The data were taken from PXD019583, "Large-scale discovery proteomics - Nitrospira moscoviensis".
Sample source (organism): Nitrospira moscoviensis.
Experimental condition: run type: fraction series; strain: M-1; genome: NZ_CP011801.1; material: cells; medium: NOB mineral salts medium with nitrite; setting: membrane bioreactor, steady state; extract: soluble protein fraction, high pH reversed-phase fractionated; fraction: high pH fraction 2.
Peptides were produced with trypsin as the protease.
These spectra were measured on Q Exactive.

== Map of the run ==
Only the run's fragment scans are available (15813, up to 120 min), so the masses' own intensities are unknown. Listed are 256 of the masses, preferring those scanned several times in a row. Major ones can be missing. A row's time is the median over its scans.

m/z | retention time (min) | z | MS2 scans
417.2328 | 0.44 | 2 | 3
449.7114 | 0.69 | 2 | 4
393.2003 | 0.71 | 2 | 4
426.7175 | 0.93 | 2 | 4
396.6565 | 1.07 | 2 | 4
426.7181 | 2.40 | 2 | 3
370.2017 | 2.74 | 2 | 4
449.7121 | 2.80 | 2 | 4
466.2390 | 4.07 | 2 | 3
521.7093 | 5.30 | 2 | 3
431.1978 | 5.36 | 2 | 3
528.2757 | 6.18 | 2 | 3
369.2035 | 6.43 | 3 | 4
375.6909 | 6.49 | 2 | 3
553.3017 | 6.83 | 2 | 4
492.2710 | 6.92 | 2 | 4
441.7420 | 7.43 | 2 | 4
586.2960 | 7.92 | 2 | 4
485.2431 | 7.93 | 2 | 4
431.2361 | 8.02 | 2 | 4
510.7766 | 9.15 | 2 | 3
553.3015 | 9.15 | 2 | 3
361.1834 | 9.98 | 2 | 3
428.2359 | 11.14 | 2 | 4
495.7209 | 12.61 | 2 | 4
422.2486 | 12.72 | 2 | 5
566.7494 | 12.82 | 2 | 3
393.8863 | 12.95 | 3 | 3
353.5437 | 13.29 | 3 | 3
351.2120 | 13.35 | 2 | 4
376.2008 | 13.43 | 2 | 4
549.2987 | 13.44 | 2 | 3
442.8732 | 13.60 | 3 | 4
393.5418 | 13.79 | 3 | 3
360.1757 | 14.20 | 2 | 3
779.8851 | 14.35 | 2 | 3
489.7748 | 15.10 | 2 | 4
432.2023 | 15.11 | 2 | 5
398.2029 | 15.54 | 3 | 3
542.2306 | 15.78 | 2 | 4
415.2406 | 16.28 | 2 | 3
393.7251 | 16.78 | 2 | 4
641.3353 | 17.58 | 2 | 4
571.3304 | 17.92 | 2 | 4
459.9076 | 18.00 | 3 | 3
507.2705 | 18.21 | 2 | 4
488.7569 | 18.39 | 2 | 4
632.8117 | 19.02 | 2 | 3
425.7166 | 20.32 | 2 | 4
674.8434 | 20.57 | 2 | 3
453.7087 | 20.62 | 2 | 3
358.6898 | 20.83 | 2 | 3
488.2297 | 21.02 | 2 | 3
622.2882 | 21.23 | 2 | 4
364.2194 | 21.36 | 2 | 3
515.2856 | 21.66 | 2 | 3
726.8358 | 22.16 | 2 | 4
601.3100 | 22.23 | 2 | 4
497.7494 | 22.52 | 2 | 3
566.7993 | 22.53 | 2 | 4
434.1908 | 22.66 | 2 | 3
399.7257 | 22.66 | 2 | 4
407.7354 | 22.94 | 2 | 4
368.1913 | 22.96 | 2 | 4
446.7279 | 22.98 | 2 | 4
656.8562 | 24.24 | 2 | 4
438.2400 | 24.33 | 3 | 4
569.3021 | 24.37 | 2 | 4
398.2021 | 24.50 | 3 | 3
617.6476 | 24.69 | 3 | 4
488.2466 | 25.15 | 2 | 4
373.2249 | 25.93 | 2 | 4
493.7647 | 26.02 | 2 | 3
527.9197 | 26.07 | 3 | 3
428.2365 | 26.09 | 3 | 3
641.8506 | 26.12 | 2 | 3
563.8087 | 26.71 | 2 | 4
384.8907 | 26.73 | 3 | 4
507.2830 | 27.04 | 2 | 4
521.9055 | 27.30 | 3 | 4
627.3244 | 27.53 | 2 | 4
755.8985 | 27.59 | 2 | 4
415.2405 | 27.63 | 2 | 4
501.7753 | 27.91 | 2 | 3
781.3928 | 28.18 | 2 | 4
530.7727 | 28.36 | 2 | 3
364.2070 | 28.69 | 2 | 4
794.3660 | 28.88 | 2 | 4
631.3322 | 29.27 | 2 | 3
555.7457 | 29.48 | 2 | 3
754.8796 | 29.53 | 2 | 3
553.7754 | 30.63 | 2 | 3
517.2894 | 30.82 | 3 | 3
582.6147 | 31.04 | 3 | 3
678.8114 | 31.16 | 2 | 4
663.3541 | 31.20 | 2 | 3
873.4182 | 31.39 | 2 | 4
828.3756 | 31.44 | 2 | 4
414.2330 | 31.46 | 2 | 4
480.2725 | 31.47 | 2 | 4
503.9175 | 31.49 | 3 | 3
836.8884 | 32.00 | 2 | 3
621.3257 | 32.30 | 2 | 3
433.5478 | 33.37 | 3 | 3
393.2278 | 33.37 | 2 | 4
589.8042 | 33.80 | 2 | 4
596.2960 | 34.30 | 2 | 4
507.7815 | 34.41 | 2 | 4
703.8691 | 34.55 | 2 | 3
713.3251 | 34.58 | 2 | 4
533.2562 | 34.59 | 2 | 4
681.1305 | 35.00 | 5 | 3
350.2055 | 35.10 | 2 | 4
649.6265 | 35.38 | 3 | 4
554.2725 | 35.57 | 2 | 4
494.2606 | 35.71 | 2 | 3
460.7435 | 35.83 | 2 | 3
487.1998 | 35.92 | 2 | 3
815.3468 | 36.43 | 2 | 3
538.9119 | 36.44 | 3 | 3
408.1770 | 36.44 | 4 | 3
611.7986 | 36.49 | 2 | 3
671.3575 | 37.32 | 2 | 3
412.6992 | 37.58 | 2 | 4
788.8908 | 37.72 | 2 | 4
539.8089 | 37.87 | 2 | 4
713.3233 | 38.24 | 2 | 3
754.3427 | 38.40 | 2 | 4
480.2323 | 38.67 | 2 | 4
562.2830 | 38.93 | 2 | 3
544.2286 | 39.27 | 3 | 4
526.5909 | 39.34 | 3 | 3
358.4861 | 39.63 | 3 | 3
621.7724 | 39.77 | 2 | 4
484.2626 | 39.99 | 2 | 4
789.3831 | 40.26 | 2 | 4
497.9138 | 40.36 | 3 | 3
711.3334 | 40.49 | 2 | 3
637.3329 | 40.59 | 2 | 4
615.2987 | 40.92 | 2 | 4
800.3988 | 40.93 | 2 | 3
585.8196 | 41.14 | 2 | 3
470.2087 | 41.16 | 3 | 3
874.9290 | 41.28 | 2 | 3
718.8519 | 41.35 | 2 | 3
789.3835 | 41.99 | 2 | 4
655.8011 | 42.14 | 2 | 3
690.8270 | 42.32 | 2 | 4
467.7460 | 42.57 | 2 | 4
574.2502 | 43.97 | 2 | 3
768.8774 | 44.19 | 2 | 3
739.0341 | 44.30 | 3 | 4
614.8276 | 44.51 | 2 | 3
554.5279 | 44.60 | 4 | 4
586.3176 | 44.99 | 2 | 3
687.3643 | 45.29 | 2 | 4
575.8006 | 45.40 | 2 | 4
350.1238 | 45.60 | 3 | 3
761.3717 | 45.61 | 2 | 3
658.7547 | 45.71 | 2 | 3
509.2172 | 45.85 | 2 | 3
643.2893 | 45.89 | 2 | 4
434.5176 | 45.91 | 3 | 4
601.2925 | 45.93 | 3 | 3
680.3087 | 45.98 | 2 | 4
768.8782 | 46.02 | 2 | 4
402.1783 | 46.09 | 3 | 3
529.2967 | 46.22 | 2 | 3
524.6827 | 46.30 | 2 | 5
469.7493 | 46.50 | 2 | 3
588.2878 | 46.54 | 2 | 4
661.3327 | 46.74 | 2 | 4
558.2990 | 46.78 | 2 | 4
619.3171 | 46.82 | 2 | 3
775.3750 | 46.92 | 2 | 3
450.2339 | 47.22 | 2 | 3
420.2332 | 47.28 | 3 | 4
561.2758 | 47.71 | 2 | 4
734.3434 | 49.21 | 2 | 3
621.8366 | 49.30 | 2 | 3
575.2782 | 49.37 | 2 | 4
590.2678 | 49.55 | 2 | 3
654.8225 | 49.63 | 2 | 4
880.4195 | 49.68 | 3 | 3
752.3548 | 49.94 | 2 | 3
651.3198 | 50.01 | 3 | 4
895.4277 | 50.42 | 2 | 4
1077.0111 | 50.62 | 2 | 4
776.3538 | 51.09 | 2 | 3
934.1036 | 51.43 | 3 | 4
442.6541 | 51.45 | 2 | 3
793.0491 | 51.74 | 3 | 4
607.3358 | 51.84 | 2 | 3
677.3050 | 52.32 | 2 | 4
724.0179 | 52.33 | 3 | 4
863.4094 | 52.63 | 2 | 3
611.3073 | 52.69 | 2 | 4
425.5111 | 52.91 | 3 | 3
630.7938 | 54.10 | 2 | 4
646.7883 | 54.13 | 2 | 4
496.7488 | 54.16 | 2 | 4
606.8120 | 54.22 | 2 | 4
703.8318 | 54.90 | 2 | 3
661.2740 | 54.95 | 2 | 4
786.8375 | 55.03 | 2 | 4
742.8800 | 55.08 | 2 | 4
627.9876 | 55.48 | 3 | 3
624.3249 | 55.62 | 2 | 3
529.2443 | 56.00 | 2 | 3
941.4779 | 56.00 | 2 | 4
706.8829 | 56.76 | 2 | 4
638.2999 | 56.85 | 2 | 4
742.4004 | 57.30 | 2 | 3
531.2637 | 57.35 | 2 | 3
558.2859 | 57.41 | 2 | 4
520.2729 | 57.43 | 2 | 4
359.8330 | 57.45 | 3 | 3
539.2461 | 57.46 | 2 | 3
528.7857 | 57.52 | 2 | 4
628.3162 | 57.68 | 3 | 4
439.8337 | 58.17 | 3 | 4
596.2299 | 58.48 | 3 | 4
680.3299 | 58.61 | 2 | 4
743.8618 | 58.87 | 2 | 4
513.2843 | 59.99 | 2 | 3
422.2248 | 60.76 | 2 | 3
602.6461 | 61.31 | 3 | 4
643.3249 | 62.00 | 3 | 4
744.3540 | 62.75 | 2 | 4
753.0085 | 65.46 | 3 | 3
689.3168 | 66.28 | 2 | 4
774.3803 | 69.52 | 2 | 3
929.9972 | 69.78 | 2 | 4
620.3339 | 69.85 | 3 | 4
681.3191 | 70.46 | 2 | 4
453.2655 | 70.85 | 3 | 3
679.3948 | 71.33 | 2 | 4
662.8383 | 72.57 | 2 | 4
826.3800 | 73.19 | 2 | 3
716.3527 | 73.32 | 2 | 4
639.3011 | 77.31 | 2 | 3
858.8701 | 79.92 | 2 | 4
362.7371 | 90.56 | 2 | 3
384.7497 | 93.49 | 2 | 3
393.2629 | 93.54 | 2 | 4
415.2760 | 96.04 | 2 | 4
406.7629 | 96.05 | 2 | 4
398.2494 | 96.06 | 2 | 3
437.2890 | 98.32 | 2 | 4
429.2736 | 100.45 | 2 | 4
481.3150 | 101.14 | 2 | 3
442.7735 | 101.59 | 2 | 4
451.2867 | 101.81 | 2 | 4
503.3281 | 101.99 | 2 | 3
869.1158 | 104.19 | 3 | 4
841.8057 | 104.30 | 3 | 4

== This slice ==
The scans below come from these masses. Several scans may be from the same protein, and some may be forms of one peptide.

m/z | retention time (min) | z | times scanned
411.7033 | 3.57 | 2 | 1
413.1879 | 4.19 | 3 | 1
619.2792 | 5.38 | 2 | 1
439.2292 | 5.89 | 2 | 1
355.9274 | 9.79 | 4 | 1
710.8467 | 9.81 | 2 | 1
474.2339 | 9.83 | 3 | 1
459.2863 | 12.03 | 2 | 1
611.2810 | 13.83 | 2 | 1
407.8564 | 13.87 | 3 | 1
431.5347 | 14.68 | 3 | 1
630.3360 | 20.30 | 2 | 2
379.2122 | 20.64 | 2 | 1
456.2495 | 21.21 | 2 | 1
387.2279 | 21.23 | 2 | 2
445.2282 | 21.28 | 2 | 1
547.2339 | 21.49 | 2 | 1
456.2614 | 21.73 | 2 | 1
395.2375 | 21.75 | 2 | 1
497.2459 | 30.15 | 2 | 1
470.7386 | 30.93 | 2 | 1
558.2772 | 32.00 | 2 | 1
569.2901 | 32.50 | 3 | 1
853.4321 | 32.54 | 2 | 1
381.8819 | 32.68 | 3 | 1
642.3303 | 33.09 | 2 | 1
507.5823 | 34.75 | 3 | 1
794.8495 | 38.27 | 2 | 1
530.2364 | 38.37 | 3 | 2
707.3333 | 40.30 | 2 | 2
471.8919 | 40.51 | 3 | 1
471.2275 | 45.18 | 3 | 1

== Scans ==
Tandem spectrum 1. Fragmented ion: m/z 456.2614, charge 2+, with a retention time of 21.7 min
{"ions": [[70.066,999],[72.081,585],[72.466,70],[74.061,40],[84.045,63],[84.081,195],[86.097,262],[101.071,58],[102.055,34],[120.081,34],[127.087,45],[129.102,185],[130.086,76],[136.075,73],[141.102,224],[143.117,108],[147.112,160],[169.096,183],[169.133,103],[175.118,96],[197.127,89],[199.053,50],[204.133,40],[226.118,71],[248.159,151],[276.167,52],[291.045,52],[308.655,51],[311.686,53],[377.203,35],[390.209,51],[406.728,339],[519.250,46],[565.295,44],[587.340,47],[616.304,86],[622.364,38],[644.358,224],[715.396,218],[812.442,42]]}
Proposed sequence: VPAGPLETK
Match confidence: very strong, 99%
From: succinate dehydrogenase (sdhA, A0A0K2GJI6)
Peak annotations:
ion	m/z
y1	147.112
y2	248.159
y3	377.203
y5	587.340
y6	644.358
y7	715.396
y8	812.442
y8++	406.728
b2	197.127
y1-H2O	129.102
y1-NH3	130.086
a2	169.133
internal PA-CO	141.102
internal PA	169.096
internal PAG	226.118
internal PAGPLE	565.295
immonium P	70.066
immonium V	72.081
immonium T	74.061
immonium E-H2O	84.045
immonium K-NH3	84.081
immonium L/I	86.097
immonium E	102.055

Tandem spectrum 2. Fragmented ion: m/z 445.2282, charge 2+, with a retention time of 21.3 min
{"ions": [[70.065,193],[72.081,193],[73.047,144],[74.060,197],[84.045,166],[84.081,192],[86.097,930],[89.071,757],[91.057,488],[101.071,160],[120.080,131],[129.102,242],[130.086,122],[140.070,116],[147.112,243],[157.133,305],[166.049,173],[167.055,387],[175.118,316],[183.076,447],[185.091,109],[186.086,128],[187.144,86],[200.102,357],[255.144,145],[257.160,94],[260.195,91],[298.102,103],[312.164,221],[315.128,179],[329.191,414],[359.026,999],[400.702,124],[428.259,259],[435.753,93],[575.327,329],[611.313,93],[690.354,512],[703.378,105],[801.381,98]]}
Proposed sequence: AQDFVGPR
Match confidence: very strong, 99%
From: DNA repair protein RecN (recN, A0A0K2GA97)
Peak annotations:
ion	m/z
y1	175.118
y3	329.191
y4	428.259
y5	575.327
y6	690.354
b2	200.102
b3	315.128
y2-NH3	255.144
y3-NH3	312.164
y7-NH3	801.381
y7-H2O++	400.702
b2-NH3	183.076
b3-NH3	298.102
immonium P	70.065
immonium V	72.081
immonium Q-NH3	84.045
immonium Q	101.071
immonium F	120.080

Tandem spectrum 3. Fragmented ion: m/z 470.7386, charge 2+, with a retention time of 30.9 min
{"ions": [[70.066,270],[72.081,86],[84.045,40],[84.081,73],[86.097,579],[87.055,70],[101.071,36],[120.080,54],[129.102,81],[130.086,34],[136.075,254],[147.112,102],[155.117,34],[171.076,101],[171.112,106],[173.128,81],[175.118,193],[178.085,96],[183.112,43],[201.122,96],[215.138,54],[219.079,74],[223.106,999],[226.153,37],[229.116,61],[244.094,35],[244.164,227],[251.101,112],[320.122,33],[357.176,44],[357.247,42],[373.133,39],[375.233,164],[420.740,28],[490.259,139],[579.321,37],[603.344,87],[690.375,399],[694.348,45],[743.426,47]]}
Proposed sequence: SYSIDTVR
Match confidence: very strong, 99%
From: Probable nicotinate-nucleotide adenylyltransferase (nadD, A0A0K2G904)
Peak annotations:
ion	m/z
y1	175.118
y3	375.233
y4	490.259
y5	603.344
y6	690.375
b2	251.101
b3-H2O	320.122
a2	223.106
internal SI-CO	173.128
internal SI-H2O	183.112
internal SI	201.122
internal ID	229.116
immonium V	72.081
immonium L/I	86.097
immonium Y	136.075

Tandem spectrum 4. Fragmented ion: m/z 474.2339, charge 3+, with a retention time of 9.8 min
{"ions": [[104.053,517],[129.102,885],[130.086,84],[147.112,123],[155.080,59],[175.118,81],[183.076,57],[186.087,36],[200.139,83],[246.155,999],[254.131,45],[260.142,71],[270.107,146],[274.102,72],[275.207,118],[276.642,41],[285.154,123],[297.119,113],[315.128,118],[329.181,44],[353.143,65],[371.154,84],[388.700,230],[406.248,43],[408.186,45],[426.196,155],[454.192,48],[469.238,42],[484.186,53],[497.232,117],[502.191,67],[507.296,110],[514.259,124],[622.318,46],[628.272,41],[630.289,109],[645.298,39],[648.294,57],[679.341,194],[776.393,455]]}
Proposed sequence: AKEANMPGDTMKK
Match confidence: very strong, 99%
From: Probable transcriptional regulatory protein NITMOv2_0348 (NITMOv2_0348, A0A0K2G732)
Peak annotations:
ion	m/z
y1	147.112
y2	275.207
y3	406.248
y4	507.296
y5	622.318
y6	679.341
y7	776.393
y7++	388.700
b2	200.139
b3	329.181
b5	514.259
b6	645.298
y1-H2O	129.102
y1-NH3	130.086
b5-NH3	497.232
b6-NH3	628.272
internal PGD	270.107
internal GDT	274.102
internal EAN-H2O	297.119
internal EAN	315.128
internal PGDT	371.154
internal PGDTM	502.191
internal PGDTMK	630.289
immonium M	104.053

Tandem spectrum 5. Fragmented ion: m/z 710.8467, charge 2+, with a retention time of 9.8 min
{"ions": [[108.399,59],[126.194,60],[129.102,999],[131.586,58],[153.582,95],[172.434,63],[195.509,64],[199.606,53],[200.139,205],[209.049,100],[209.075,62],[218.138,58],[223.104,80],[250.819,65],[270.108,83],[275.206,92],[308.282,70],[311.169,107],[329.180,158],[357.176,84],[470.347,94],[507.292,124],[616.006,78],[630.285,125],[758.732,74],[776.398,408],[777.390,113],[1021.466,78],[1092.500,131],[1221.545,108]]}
The same neutral mass as scan 4, in a different charge state and at about the same time. Shared peaks include scan 4's b2, b3, y2, y4 and y7.
Proposed sequence: AKEANMPGDTMKK
Match confidence: very strong, 99%
From: Probable transcriptional regulatory protein NITMOv2_0348 (NITMOv2_0348, A0A0K2G732)
Peak annotations:
ion	m/z
y2	275.206
y4	507.292
y7	776.398
y9	1021.466
y10	1092.500
y11	1221.545
b2	200.139
b3	329.180
y1-H2O	129.102
b3-H2O	311.169
internal PGD	270.108
internal PGDTMK	630.285

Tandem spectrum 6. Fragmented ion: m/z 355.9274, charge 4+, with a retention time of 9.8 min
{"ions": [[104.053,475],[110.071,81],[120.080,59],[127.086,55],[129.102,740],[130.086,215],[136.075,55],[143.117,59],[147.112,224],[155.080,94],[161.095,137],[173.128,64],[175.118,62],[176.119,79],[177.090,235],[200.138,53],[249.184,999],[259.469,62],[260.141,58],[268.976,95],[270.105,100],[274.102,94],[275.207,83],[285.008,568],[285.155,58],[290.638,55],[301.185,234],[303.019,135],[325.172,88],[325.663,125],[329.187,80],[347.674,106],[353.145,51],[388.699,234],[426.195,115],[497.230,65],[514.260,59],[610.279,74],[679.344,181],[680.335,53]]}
Same neutral mass as scan 4, in a different charge state and at about the same time. Shared peaks include that scan's b2, b5, y1, y2, y6 and y7++.
Proposed sequence: AKEANMPGDTMKK
Match confidence: very strong, 99%
From: Probable transcriptional regulatory protein NITMOv2_0348 (NITMOv2_0348, A0A0K2G732)
Peak annotations:
ion	m/z
y1	147.112
y2	275.207
y6	679.344
y7++	388.699
y7+++	259.469
b2	200.138
b5	514.260
y1-H2O	129.102
y1-NH3	130.086
b5-NH3	497.230
a3	301.185
internal PGD	270.105
internal GDT	274.102
immonium M	104.053

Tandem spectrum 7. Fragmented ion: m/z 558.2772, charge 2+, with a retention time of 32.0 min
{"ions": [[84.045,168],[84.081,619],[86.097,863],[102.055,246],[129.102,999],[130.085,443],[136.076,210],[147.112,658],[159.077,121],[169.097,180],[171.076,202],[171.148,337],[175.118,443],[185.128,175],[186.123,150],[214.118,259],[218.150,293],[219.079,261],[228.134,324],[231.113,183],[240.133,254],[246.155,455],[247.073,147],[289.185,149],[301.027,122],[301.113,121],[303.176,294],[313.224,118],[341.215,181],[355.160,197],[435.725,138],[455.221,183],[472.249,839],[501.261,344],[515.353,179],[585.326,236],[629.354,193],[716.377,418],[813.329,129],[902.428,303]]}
Proposed sequence: VNGEMIPEAR
Match confidence: very strong, 99%
From: Dihydrofolate synthase/folylpolyglutamate synthase (folC, A0A0K2GAG2)
Peak annotations:
ion	m/z
y1	175.118
y2	246.155
y4	472.249
y5	585.326
y6	716.377
y8	902.428
b2	214.118
y4-NH3	455.221
a2	186.123
internal NGE	301.113
immonium E-H2O	84.045
immonium L/I	86.097
immonium E	102.055

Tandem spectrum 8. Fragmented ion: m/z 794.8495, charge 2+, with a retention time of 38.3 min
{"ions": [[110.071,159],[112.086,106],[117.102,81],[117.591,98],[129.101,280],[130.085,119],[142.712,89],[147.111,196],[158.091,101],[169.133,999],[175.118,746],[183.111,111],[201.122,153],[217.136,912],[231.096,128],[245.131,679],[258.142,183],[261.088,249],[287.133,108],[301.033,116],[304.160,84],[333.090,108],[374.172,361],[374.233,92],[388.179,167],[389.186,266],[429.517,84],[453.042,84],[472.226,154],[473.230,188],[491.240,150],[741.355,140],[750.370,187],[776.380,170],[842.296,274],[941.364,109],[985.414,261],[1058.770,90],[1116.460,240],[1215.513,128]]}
Proposed sequence: LMEVMDEHDDVQK
Match confidence: very strong, 99%
From: Probable transcriptional regulatory protein NITMOv2_0348 (NITMOv2_0348, A0A0K2G732)
Peak annotations:
ion	m/z
y1	147.111
y3	374.233
y6	741.355
y9	1116.460
y10	1215.513
b2	245.131
b3	374.172
b8	985.414
y1-H2O	129.101
y1-NH3	130.085
y2-NH3	258.142
a2	217.136
immonium H	110.071

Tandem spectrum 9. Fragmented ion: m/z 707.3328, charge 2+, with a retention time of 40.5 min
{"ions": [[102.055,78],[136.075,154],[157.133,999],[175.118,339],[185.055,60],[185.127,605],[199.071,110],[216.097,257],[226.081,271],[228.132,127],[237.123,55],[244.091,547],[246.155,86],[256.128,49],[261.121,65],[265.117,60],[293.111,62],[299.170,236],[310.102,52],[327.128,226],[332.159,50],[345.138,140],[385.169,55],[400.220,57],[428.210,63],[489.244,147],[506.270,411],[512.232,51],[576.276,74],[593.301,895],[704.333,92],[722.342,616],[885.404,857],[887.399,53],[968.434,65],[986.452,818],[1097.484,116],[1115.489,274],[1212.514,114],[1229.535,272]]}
Proposed sequence: ALNETYESPYAR
Match confidence: very strong, 99%
From: Uncharacterized protein (NITMOv2_4428, A0A0K2GIL4)
Peak annotations:
ion	m/z
y1	175.118
y2	246.155
y4	506.270
y5	593.301
y6	722.342
y7	885.404
y8	986.452
y9	1115.489
y10	1229.535
b2	185.127
b3	299.170
b4	428.210
y4-NH3	489.244
y5-NH3	576.276
y6-H2O	704.333
y8-H2O	968.434
y9-H2O	1097.484
y10-NH3	1212.514
b5-NH3	512.232
a2	157.133
a4	400.220
internal NE-CO	216.097
internal NE-H2O	226.081
internal LN	228.132
internal TY-CO	237.123
internal NE	244.091
internal PY	261.121
internal TY	265.117
internal YE	293.111
internal NET-H2O	327.128
internal PYA	332.159
internal NET	345.138
immonium E	102.055
immonium Y	136.075

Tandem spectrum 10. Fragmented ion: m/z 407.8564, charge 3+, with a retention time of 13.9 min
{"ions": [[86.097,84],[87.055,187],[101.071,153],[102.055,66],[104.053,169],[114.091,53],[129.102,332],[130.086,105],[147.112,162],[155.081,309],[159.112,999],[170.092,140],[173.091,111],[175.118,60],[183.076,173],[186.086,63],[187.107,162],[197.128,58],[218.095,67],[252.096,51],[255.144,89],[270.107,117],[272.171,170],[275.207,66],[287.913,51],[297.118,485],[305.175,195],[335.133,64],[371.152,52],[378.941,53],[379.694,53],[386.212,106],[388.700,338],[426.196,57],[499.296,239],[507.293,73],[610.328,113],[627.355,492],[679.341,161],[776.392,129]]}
Against scan 5, this peptide measures about 199.13 Da lighter. Shared peaks include that scan's y2, y4 and y7.
Proposed sequence: EANMPGDTMKK
Match confidence: very strong, 99%
From: Probable transcriptional regulatory protein NITMOv2_0348 (NITMOv2_0348, A0A0K2G732)
Peak annotations:
ion	m/z
y1	147.112
y2	275.207
y4	507.293
y6	679.341
y7	776.392
y7++	388.700
y1-H2O	129.102
y1-NH3	130.086
y7-H2O++	379.694
b2-H2O	183.076
b3-H2O	297.118
a1	102.055
a2	173.091
internal PGD	270.107
internal PGDT	371.152
immonium N	87.055
immonium M	104.053

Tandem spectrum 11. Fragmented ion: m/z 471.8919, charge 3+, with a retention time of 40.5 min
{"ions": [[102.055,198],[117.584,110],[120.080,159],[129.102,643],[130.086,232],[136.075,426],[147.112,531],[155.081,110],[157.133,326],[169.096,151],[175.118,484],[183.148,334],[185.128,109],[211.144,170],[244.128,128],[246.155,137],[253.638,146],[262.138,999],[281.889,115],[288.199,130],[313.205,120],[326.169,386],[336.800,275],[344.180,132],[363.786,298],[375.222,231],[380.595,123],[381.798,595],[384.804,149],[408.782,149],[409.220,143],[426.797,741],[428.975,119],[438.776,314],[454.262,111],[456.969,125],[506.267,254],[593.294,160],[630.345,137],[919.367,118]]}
Same neutral mass as scan 9, in a different charge state and at about the same time. Recurring here: that scan's b2, y1, y2, y4 and y5.
Proposed sequence: ALNETYESPYAR
Match confidence: very strong, 99%
From: Uncharacterized protein (NITMOv2_4428, A0A0K2GIL4)
Peak annotations:
ion	m/z
y1	175.118
y2	246.155
y3	409.220
y4	506.267
y4++	253.638
y5	593.294
b2	185.128
a2	157.133
immonium E	102.055
immonium Y	136.075

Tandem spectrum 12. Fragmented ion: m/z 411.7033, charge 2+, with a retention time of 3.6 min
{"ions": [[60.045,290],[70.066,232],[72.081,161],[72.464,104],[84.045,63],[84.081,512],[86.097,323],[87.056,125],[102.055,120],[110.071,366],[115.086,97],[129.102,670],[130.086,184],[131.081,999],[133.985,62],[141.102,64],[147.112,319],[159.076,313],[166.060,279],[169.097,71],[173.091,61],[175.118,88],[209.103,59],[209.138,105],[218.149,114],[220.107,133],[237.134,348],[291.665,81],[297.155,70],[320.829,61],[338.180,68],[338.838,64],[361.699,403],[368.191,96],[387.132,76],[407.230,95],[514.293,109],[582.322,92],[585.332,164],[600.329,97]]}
Proposed sequence: SAEQM[Oxidation]LK
Match confidence: very strong, 98%
From: Probable transcriptional regulatory protein NITMOv2_0348 (NITMOv2_0348, A0A0K2G732)
Peak annotations:
ion	m/z
y1	147.112
y3	407.230
y6++	368.191
b2	159.076
y1-H2O	129.102
y1-NH3	130.086
a1	60.045
a2	131.081
immonium E-H2O	84.045
immonium K-NH3	84.081
immonium L/I	86.097
immonium E	102.055

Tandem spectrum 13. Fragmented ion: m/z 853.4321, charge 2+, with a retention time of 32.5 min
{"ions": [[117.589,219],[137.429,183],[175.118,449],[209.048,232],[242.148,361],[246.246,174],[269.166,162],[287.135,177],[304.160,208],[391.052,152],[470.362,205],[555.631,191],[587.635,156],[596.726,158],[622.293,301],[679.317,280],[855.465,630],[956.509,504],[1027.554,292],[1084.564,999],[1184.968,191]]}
Proposed sequence: LQADGHGATPNVAAVER
Match confidence: strong, 90%
From: DNA repair protein RecN (recN, A0A0K2GA97)
Peak annotations:
ion	m/z
y1	175.118
y2	304.160
y8	855.465
y9	956.509
y10	1027.554
y11	1084.564
b2	242.148
b6	622.293
b7	679.317
y2-NH3	287.135

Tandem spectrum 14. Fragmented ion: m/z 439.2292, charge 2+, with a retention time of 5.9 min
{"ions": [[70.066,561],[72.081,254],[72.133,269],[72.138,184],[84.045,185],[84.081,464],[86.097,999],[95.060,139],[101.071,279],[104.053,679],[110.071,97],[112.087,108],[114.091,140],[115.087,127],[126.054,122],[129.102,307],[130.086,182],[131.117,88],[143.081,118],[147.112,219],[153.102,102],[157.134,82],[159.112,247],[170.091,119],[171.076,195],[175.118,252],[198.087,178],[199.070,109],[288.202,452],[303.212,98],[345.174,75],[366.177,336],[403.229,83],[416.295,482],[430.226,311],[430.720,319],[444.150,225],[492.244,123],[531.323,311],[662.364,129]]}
Proposed sequence: QSMDLRK
Match confidence: very strong, 99%
From: ANTAR domain-containing protein (NITMOv2_1249, A0A0K2GAP7)
Peak annotations:
ion	m/z
y1	147.112
y2	303.212
y3	416.295
y4	531.323
y5	662.364
b6++	366.177
y1-H2O	129.102
y1-NH3	130.086
b2-H2O	198.087
b2-NH3	199.070
b4-H2O	444.150
a1	101.071
precursor-H2O++	430.226
precursor-NH3++	430.720
immonium Q-NH3	84.045
immonium K-NH3	84.081
immonium L/I	86.097
immonium M	104.053
immonium R-NH3	112.087

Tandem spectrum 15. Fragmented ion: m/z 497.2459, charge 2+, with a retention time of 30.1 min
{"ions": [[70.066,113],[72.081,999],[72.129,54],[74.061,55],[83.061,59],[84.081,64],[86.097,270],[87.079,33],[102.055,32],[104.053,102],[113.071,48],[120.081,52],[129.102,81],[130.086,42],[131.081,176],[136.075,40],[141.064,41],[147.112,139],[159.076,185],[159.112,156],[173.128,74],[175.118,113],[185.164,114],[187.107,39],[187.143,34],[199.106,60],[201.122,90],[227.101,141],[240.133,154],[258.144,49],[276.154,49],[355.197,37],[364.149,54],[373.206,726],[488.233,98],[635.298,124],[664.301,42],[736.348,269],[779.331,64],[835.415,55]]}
Proposed sequence: ASVTFDPEK
Match confidence: very strong, 99%
From: Mercuric transport protein periplasmic component (merP, A0A0K2GAJ4)
Peak annotations:
ion	m/z
y1	147.112
y2	276.154
y3	373.206
y4	488.233
y5	635.298
y6	736.348
y7	835.415
b2	159.076
b3	258.144
y1-H2O	129.102
y1-NH3	130.086
y3-H2O	355.197
b2-H2O	141.064
b3-H2O	240.133
a2	131.081
internal SV-CO	159.112
internal VT-CO	173.128
internal SV	187.107
internal PE-CO	199.106
internal VT	201.122
internal PE	227.101
internal TFD	364.149
immonium P	70.066
immonium V	72.081
immonium T	74.061
immonium K-NH3	84.081
immonium E	102.055
immonium F	120.081

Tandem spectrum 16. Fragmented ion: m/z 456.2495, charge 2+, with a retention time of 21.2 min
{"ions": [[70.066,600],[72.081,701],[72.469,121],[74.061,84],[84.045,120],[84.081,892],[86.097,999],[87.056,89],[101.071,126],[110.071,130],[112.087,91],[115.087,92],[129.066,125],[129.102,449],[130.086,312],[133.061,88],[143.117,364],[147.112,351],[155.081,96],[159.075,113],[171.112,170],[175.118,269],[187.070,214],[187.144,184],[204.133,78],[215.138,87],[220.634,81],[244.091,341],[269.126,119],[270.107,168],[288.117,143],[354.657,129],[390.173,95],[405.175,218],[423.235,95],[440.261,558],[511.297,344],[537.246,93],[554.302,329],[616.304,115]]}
Proposed sequence: GETLAPPAR
Match confidence: very strong, 99%
From: Uncharacterized protein (NITMOv2_3826, A0A0K2GGX9)
Peak annotations:
ion	m/z
y1	175.118
y4	440.261
y4++	220.634
y5	511.297
b2	187.070
b3	288.117
y4-NH3	423.235
b3-H2O	270.107
a2	159.075
immonium P	70.066
immonium T	74.061
immonium E-H2O	84.045
immonium L/I	86.097
immonium R-NH3	112.087

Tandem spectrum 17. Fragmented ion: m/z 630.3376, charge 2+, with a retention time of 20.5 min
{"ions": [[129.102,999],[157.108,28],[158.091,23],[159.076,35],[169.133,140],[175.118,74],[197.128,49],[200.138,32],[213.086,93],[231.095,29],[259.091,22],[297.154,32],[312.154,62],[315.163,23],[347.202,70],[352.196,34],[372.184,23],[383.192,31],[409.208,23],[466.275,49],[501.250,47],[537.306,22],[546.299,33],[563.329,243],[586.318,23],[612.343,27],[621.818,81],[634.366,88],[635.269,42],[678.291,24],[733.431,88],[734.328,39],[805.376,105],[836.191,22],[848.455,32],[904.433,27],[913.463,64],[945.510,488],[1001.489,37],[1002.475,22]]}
Proposed sequence: DAKPDVAPPPPR
Match confidence: very strong, 99%
From: Ferredoxin-type protein NapG (napG, A0A0K2GGD4)
Peak annotations:
ion	m/z
y1	175.118
y4	466.275
y5	563.329
y6	634.366
y7	733.431
y8	848.455
y9	945.510
y10++	537.306
b3	315.163
y1-H2O	157.108
y1-NH3	158.091
y3-NH3	352.196
y5-NH3	546.299
b3-H2O	297.154
a2	159.076
precursor-NH3++	621.818
internal PDV	312.154
internal PDVA	383.192

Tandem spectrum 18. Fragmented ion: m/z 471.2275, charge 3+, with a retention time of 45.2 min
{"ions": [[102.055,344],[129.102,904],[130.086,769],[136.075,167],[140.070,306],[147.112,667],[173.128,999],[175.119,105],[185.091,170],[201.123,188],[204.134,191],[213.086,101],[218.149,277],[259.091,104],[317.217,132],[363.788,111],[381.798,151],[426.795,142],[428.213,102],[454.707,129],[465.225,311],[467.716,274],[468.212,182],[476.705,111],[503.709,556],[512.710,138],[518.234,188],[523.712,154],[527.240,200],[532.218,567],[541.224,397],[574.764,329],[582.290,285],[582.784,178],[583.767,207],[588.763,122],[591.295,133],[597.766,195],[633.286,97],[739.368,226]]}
Proposed sequence: ETGSVIQVGDGIAK and a calcium ion in place of two protons (+37.947 Da), position not fixed by the fragments
Match confidence: weak, 40%
From: ATP synthase subunit alpha (atpA, A0A0K2G725), if the peptide is right
Peak annotations:
ion	m/z
y1	147.112
y2	218.149
y5	541.224
y12++	591.295
y13+++	428.213
y1-H2O	129.102
y1-NH3	130.086
y2-NH3	201.123
y12-H2O++	582.290
y12-NH3++	582.784
b2-H2O	213.086
a1	102.055
precursor-H2O+++	465.225

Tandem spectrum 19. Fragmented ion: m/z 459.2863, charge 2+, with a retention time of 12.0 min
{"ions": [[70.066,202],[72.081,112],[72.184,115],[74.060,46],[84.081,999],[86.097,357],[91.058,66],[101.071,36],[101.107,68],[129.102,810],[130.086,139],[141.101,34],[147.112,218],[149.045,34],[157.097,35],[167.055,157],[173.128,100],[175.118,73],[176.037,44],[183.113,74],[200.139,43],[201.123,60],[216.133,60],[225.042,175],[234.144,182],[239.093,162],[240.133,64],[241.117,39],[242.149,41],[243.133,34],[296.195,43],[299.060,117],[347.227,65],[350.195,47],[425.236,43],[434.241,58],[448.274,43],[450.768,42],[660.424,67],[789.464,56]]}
Proposed sequence: KEIVTISK
Match confidence: very strong, 99%
From: ATP synthase subunit alpha (atpA, A0A0K2G725)
Peak annotations:
ion	m/z
y1	147.112
y2	234.144
y3	347.227
y4	448.274
y6	660.424
y7	789.464
y1-H2O	129.102
y1-NH3	130.086
y2-H2O	216.133
b2-H2O	240.133
b2-NH3	241.117
a1	101.107
precursor-NH3++	450.768
immonium V	72.081
immonium T	74.060
immonium K-NH3	84.081
immonium L/I	86.097

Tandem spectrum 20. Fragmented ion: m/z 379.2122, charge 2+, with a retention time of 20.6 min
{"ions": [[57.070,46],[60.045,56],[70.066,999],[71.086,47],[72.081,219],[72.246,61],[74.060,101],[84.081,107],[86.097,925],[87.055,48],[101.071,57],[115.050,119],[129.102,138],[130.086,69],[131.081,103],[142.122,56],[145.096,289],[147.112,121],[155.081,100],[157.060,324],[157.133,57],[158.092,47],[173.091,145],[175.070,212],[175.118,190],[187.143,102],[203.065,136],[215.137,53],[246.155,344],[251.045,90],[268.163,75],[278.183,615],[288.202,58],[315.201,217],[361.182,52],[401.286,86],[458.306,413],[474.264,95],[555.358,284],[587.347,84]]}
Proposed sequence: SDPGLLR
Match confidence: very strong, 99%
From: Uncharacterized protein (NITMOv2_3826, A0A0K2GGX9)
Peak annotations:
ion	m/z
y1	175.118
y2	288.202
y3	401.286
y4	458.306
y5	555.358
y5++	278.183
b2	203.065
y1-NH3	158.092
a1	60.045
a2	175.070
internal PG	155.081
internal PGL	268.163
immonium P	70.066
immonium L/I	86.097

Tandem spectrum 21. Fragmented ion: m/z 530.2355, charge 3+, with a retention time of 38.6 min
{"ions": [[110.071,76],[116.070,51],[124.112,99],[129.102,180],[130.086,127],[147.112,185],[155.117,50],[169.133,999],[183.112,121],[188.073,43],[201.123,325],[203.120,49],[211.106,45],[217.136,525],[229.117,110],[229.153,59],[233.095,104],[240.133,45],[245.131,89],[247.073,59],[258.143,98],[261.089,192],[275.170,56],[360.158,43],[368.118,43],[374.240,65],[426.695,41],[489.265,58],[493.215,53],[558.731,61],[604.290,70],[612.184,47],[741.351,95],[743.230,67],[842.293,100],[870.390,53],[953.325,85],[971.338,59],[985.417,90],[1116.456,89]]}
The same neutral mass as scan 8, in a different charge state and at about the same time. Shared peaks include scan 8's b2, b8, y1, y3, y6 and y9.
Proposed sequence: LMEVMDEHDDVQK
Match confidence: very strong, 99%
From: Probable transcriptional regulatory protein NITMOv2_0348 (NITMOv2_0348, A0A0K2G732)
Peak annotations:
ion	m/z
y1	147.112
y2	275.170
y3	374.240
y4	489.265
y6	741.351
y7	870.390
y9	1116.456
y9++	558.731
b2	245.131
b8	985.417
b8++	493.215
y1-H2O	129.102
y1-NH3	130.086
y2-NH3	258.143
y7-H2O++	426.695
a2	217.136
internal MEV	360.158
internal HDD	368.118
immonium H	110.071

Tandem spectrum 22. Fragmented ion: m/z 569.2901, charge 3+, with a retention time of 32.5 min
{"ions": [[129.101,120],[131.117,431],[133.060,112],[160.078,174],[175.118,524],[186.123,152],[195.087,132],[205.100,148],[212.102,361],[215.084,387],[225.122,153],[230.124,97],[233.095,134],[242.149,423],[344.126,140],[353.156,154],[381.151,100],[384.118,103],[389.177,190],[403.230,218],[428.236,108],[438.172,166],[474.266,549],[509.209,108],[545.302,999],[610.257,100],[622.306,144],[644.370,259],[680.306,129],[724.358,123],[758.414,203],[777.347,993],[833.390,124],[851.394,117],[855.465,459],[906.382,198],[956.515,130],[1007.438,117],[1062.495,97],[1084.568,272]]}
Same neutral mass as scan 13, in a different charge state and at about the same time. Shared peaks include scan 13's b2, y1, y8, y9 and y11.
Proposed sequence: LQADGHGATPNVAAVER
Match confidence: very strong, 99%
From: DNA repair protein RecN (recN, A0A0K2GA97)
Peak annotations:
ion	m/z
y1	175.118
y3	403.230
y4	474.266
y5	545.302
y6	644.370
y7	758.414
y8	855.465
y8++	428.236
y9	956.515
y11	1084.568
b2	242.149
b9	851.394
b11	1062.495
b2-NH3	225.122
b9-H2O	833.390
internal GH	195.087
internal PN	212.102
internal ADGH	381.151

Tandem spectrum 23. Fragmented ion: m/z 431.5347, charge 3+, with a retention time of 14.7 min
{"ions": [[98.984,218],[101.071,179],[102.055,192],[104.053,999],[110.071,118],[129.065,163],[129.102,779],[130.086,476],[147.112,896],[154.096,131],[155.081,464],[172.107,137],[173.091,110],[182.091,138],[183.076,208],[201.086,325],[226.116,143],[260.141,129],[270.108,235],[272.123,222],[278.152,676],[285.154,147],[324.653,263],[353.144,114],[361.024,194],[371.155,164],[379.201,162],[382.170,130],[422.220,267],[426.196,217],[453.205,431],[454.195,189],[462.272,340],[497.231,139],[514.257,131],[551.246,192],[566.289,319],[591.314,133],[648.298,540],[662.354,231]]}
Compared with scan 5, this peptide measures about 128.10 Da lighter. Shifted by that mass: scan 5's y2 to 147.112 (y1 here), y4 to 379.201 (y3 here), y7 to 648.298 (y6 here).
Proposed sequence: AKEANMPGDTMK
Match confidence: very strong, 99%
From: Probable transcriptional regulatory protein NITMOv2_0348 (NITMOv2_0348, A0A0K2G732)
Peak annotations:
ion	m/z
y1	147.112
y2	278.152
y3	379.201
y5	551.246
y6	648.298
y6++	324.653
b5	514.257
y1-H2O	129.102
y1-NH3	130.086
y2-H2O	260.141
b5-NH3	497.231
internal PGD	270.108
internal PGDT	371.155
immonium E	102.055
immonium M	104.053

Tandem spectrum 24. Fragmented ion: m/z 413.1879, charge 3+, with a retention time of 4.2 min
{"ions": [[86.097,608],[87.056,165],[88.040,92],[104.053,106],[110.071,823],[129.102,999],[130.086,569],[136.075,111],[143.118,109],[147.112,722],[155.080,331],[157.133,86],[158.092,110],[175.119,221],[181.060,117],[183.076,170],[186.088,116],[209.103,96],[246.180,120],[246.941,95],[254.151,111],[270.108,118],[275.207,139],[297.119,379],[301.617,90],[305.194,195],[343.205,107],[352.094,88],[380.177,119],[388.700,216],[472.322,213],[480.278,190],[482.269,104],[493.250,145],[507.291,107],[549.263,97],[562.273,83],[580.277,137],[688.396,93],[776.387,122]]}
Relative to scan 10, this peptide measures about 15.99 Da heavier. The peaks in common include scan 10's y1, y2, y4, y7 and y7++.
Proposed sequence: EANM[Oxidation]PGDTMKK
Match confidence: strong, 90%
From: Probable transcriptional regulatory protein NITMOv2_0348 (NITMOv2_0348, A0A0K2G732)
Peak annotations:
ion	m/z
y1	147.112
y2	275.207
y4	507.291
y4++	254.151
y7	776.387
y7++	388.700
y1-H2O	129.102
y1-NH3	130.086
b2-H2O	183.076
b3-H2O	297.119
internal PGD	270.108
immonium N	87.056
immonium D	88.040
immonium M	104.053

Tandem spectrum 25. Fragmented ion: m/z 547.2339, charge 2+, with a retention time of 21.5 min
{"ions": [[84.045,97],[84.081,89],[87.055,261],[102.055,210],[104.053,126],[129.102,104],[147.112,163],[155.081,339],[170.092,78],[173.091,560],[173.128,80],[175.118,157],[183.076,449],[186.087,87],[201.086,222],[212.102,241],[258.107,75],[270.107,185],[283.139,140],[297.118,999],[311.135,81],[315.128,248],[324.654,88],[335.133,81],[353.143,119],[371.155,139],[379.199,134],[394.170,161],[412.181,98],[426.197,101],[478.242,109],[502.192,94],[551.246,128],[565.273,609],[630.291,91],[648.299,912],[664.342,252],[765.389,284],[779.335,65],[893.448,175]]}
Relative to scan 10, the neutral mass is about 128.09 Da lighter. The peaks in common include that scan's y1. Moved by the same mass, divided by the ion's charge: that scan's y4 to 379.199 (y3 here), y6 to 551.246 (y5 here), y7 to 648.299 (y6 here), y7++ to 324.654 (y6++ here).
Proposed sequence: EANMPGDTMK
Match confidence: very strong, 99%
From: Probable transcriptional regulatory protein NITMOv2_0348 (NITMOv2_0348, A0A0K2G732)
Peak annotations:
ion	m/z
y1	147.112
y3	379.199
y5	551.246
y6	648.299
y6++	324.654
y7	779.335
b2	201.086
b3	315.128
y1-H2O	129.102
y6-H2O	630.291
b2-H2O	183.076
b3-H2O	297.118
a1	102.055
a2	173.091
internal PG	155.081
internal AN	186.087
internal PGD	270.107
internal PGDT	371.155
internal PGDTM	502.192
immonium E-H2O	84.045
immonium K-NH3	84.081
immonium N	87.055
immonium M	104.053

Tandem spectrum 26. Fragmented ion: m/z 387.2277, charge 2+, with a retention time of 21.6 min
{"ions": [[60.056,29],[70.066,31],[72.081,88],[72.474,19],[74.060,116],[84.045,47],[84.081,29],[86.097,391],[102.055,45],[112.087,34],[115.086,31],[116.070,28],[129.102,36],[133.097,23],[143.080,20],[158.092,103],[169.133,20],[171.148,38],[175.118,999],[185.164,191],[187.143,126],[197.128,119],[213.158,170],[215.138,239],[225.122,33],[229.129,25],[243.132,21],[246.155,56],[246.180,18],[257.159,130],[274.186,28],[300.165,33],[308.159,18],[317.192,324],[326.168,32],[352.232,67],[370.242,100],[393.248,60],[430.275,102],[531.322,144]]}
Proposed sequence: ELTIAAR
Match confidence: very strong, 99%
From: Probable transcriptional regulatory protein NITMOv2_0348 (NITMOv2_0348, A0A0K2G732)
Peak annotations:
ion	m/z
y1	175.118
y2	246.155
y3	317.192
y4	430.275
y5	531.322
b2	243.132
y1-NH3	158.092
y2-NH3	229.129
y3-NH3	300.165
y5-H2O++	257.159
b2-H2O	225.122
b3-H2O	326.168
a1	102.055
a2	215.138
internal AA-CO	115.086
internal AA	143.080
immonium T	74.060
immonium E-H2O	84.045
immonium L/I	86.097
immonium R-NH3	112.087

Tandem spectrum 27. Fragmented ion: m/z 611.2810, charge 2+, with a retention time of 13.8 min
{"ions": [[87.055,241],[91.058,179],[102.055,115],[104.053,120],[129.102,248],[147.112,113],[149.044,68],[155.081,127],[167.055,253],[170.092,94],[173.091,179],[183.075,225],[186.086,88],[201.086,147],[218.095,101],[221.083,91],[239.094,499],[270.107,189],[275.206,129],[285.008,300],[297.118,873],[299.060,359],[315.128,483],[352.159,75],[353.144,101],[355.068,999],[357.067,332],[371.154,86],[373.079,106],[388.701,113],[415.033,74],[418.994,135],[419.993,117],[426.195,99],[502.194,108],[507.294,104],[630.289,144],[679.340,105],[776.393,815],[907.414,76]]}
The same neutral mass as scan 10, at another charge and at about the same time. Shared peaks include scan 10's y1, y2, y4, y6, y7 and y7++.
Proposed sequence: EANMPGDTMKK
Match confidence: very strong, 99%
From: Probable transcriptional regulatory protein NITMOv2_0348 (NITMOv2_0348, A0A0K2G732)
Peak annotations:
ion	m/z
y1	147.112
y2	275.206
y4	507.294
y6	679.340
y7	776.393
y7++	388.701
b2	201.086
b3	315.128
y1-H2O	129.102
b2-H2O	183.075
b3-H2O	297.118
a1	102.055
a2	173.091
internal PGD	270.107
internal PGDT	371.154
internal PGDTM	502.194
internal PGDTMK	630.289
immonium N	87.055
immonium M	104.053

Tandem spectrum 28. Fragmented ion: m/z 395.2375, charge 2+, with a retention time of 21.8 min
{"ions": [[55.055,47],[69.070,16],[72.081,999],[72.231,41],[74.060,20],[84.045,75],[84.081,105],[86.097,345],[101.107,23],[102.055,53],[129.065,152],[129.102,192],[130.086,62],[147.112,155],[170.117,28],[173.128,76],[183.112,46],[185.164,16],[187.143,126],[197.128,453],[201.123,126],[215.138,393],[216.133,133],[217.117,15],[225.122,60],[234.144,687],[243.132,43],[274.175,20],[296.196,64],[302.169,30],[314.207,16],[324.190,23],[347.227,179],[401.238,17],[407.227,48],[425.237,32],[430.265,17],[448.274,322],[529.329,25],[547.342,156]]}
Compared with scan 19, the neutral mass is about 128.10 Da lighter. Shared peaks include scan 19's y1, y2, y3 and y4.
Proposed sequence: EIVTISK
Match confidence: very strong, 99%
From: ATP synthase subunit alpha (atpA, A0A0K2G725)
Peak annotations:
ion	m/z
y1	147.112
y2	234.144
y3	347.227
y4	448.274
y5	547.342
y5++	274.175
b2	243.132
y1-H2O	129.102
y1-NH3	130.086
y2-H2O	216.133
y2-NH3	217.117
y4-H2O	430.265
y5-H2O	529.329
b2-H2O	225.122
b3-H2O	324.190
b4-H2O	425.237
a1	102.055
a2	215.138
a3	314.207
internal VT-CO	173.128
internal VT-H2O	183.112
internal VT	201.123
internal TIS	302.169
internal VTIS	401.238
immonium V	72.081
immonium T	74.060
immonium E-H2O	84.045
immonium K-NH3	84.081
immonium L/I	86.097
immonium K	101.107

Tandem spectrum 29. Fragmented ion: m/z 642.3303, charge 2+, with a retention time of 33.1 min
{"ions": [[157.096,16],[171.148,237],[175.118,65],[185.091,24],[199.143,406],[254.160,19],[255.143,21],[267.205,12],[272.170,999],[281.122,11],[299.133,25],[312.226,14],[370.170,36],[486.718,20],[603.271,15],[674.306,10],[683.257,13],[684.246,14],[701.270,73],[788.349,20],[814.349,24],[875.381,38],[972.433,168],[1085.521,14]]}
Proposed sequence: VVIPSNASEDPR
Match confidence: very strong, 99%
From: ANTAR domain-containing protein (NITMOv2_1249, A0A0K2GAP7)
Peak annotations:
ion	m/z
y1	175.118
y2	272.170
y5	603.271
y6	674.306
y7	788.349
y8	875.381
y9	972.433
y9++	486.718
y10	1085.521
b2	199.143
b3	312.226
y2-H2O	254.160
y2-NH3	255.143
y3-NH3	370.170
a2	171.148
internal PS-CO	157.096
internal PS	185.091
internal PSN-H2O	281.122
internal PSN	299.133

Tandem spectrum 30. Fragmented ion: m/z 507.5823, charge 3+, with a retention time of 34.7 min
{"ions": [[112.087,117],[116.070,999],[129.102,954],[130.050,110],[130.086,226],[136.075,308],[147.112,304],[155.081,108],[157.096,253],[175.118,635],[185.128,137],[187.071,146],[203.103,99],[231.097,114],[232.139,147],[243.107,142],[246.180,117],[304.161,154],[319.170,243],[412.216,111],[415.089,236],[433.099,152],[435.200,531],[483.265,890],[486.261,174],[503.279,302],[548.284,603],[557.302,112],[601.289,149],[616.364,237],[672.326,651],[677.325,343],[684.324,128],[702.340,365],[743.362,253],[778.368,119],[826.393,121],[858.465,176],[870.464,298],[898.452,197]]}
Proposed sequence: VRTEADATEIMER
Match confidence: very strong, 99%
From: Ferredoxin, 2Fe-2S (NITMOv2_1137, A0A0K2G9D9)
Peak annotations:
ion	m/z
y1	175.118
y2	304.161
y3	435.200
y4	548.284
y5	677.325
y6	778.368
b4	486.261
b5	557.302
b6	672.326
b7	743.362
b8-H2O	826.393
immonium R-NH3	112.087

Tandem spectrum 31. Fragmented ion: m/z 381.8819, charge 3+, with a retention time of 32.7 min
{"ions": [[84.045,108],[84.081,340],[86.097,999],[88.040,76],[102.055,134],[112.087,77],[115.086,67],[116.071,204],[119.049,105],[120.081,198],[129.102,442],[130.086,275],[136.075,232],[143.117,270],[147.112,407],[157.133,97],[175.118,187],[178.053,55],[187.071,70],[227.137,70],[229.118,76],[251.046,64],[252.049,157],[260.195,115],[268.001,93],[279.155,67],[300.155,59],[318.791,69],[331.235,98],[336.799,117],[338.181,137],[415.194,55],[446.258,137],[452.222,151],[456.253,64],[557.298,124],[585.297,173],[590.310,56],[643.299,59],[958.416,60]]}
Proposed sequence: AVREELDALK
Match confidence: very strong, 99%
From: DNA repair protein RecN (recN, A0A0K2GA97)
Peak annotations:
ion	m/z
y1	147.112
y2	260.195
y3	331.235
y4	446.258
b4	456.253
b5	585.297
y1-H2O	129.102
y1-NH3	130.086
a2	143.117
a5	557.298
internal DA	187.071
internal LD	229.118
internal LDA	300.155
internal REE	415.194
immonium E-H2O	84.045
immonium K-NH3	84.081
immonium L/I	86.097
immonium D	88.040
immonium E	102.055
immonium R-NH3	112.087

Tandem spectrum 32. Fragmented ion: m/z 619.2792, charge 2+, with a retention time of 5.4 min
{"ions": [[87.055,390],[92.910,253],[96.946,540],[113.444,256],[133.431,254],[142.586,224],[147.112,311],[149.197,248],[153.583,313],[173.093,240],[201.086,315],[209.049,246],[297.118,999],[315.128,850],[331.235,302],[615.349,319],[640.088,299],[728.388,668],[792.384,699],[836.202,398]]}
Compared with scan 27, this peptide measures about 16.00 Da heavier. The peaks in common include that scan's b2, b3 and y1. Shifted by that mass: that scan's y7 to 792.384.
Proposed sequence: EANMPGDTM[Oxidation]KK
Match confidence: strong, 90%
From: Probable transcriptional regulatory protein NITMOv2_0348 (NITMOv2_0348, A0A0K2G732)
Peak annotations:
ion	m/z
y1	147.112
y7	792.384
b2	201.086
b3	315.128
b3-H2O	297.118
a2	173.093
immonium N	87.055

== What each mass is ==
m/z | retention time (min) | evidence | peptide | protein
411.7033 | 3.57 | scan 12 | SAEQM[Oxidation]LK | Probable transcriptional regulatory protein NITMOv2_0348 (A0A0K2G732)
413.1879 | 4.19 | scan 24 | EANM[Oxidation]PGDTMKK | Probable transcriptional regulatory protein NITMOv2_0348 (A0A0K2G732)
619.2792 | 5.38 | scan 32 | EANMPGDTM[Oxidation]KK | Probable transcriptional regulatory protein NITMOv2_0348 (A0A0K2G732)
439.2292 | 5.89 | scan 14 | QSMDLRK | ANTAR domain-containing protein (A0A0K2GAP7)
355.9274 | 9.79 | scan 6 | AKEANMPGDTMKK | Probable transcriptional regulatory protein NITMOv2_0348 (A0A0K2G732)
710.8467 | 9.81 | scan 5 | AKEANMPGDTMKK | Probable transcriptional regulatory protein NITMOv2_0348 (A0A0K2G732)
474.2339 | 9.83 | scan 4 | AKEANMPGDTMKK | Probable transcriptional regulatory protein NITMOv2_0348 (A0A0K2G732)
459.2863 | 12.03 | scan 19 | KEIVTISK | atpA
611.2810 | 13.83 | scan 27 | EANMPGDTMKK | Probable transcriptional regulatory protein NITMOv2_0348 (A0A0K2G732)
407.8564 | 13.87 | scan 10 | EANMPGDTMKK | Probable transcriptional regulatory protein NITMOv2_0348 (A0A0K2G732)
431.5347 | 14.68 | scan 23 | AKEANMPGDTMK | Probable transcriptional regulatory protein NITMOv2_0348 (A0A0K2G732)
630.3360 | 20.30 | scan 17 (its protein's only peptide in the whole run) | DAKPDVAPPPPR | napG (rests on one peptide)
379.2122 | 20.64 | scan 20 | SDPGLLR | Uncharacterized protein (A0A0K2GGX9)
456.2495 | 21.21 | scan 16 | GETLAPPAR | Uncharacterized protein (A0A0K2GGX9)
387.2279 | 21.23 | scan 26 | ELTIAAR | Probable transcriptional regulatory protein NITMOv2_0348 (A0A0K2G732)
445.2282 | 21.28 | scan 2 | AQDFVGPR | recN
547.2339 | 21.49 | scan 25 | EANMPGDTMK | Probable transcriptional regulatory protein NITMOv2_0348 (A0A0K2G732)
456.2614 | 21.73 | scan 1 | VPAGPLETK | sdhA
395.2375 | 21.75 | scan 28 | EIVTISK | atpA
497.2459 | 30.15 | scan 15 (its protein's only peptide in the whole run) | ASVTFDPEK | merP (rests on one peptide)
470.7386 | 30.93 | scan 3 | SYSIDTVR | nadD
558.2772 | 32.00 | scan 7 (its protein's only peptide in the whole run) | VNGEMIPEAR | folC (rests on one peptide)
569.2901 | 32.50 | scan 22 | LQADGHGATPNVAAVER | recN
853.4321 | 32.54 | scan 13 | LQADGHGATPNVAAVER | recN
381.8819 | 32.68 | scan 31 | AVREELDALK | recN
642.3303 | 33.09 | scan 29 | VVIPSNASEDPR | ANTAR domain-containing protein (A0A0K2GAP7)
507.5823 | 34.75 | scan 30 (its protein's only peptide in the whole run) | VRTEADATEIMER | Ferredoxin, 2Fe-2S (A0A0K2G9D9) (rests on one peptide)
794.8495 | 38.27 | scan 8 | LMEVMDEHDDVQK | Probable transcriptional regulatory protein NITMOv2_0348 (A0A0K2G732)
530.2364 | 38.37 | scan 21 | LMEVMDEHDDVQK | Probable transcriptional regulatory protein NITMOv2_0348 (A0A0K2G732)
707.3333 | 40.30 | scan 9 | ALNETYESPYAR | Uncharacterized protein (A0A0K2GIL4)
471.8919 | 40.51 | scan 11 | ALNETYESPYAR | Uncharacterized protein (A0A0K2GIL4)
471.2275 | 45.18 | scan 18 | ETGSVIQVGDGIAK with a calcium ion in place of two protons (+37.947 Da) (unlocalised) (only a guess) | atpA, if the peptide is right

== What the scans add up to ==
- Scans 2, 13, 22 and 31: 3 peptides of DNA repair protein RecN (recN, A0A0K2GA97). These scans cover residues 82-89, 236-252 and 379-388 of its 559 residues.
- Scans 4, 5, 6, 8, 10, 12, 21, 23, 24, 25, 26, 27 and 32: 7 peptides of Probable transcriptional regulatory protein NITMOv2_0348 (NITMOv2_0348, A0A0K2G732). These scans cover residues 31-37, 55-67 and 212-231 of its 252 residues.
- Scans 14 and 29: 2 peptides of ANTAR domain-containing protein (NITMOv2_1249, A0A0K2GAP7). These scans cover residues 105-116 and 390-396 of its 420 residues.
- Scans 16 and 20: 2 peptides of Uncharacterized protein (NITMOv2_3826, A0A0K2GGX9). These scans cover residues 349-357 and 430-436 of its 458 residues.
- Scans 19 and 28: 2 peptides of ATP synthase subunit alpha (atpA, A0A0K2G725). These scans cover residues 473-480 of its 505 residues. Scan 18 may belong here too.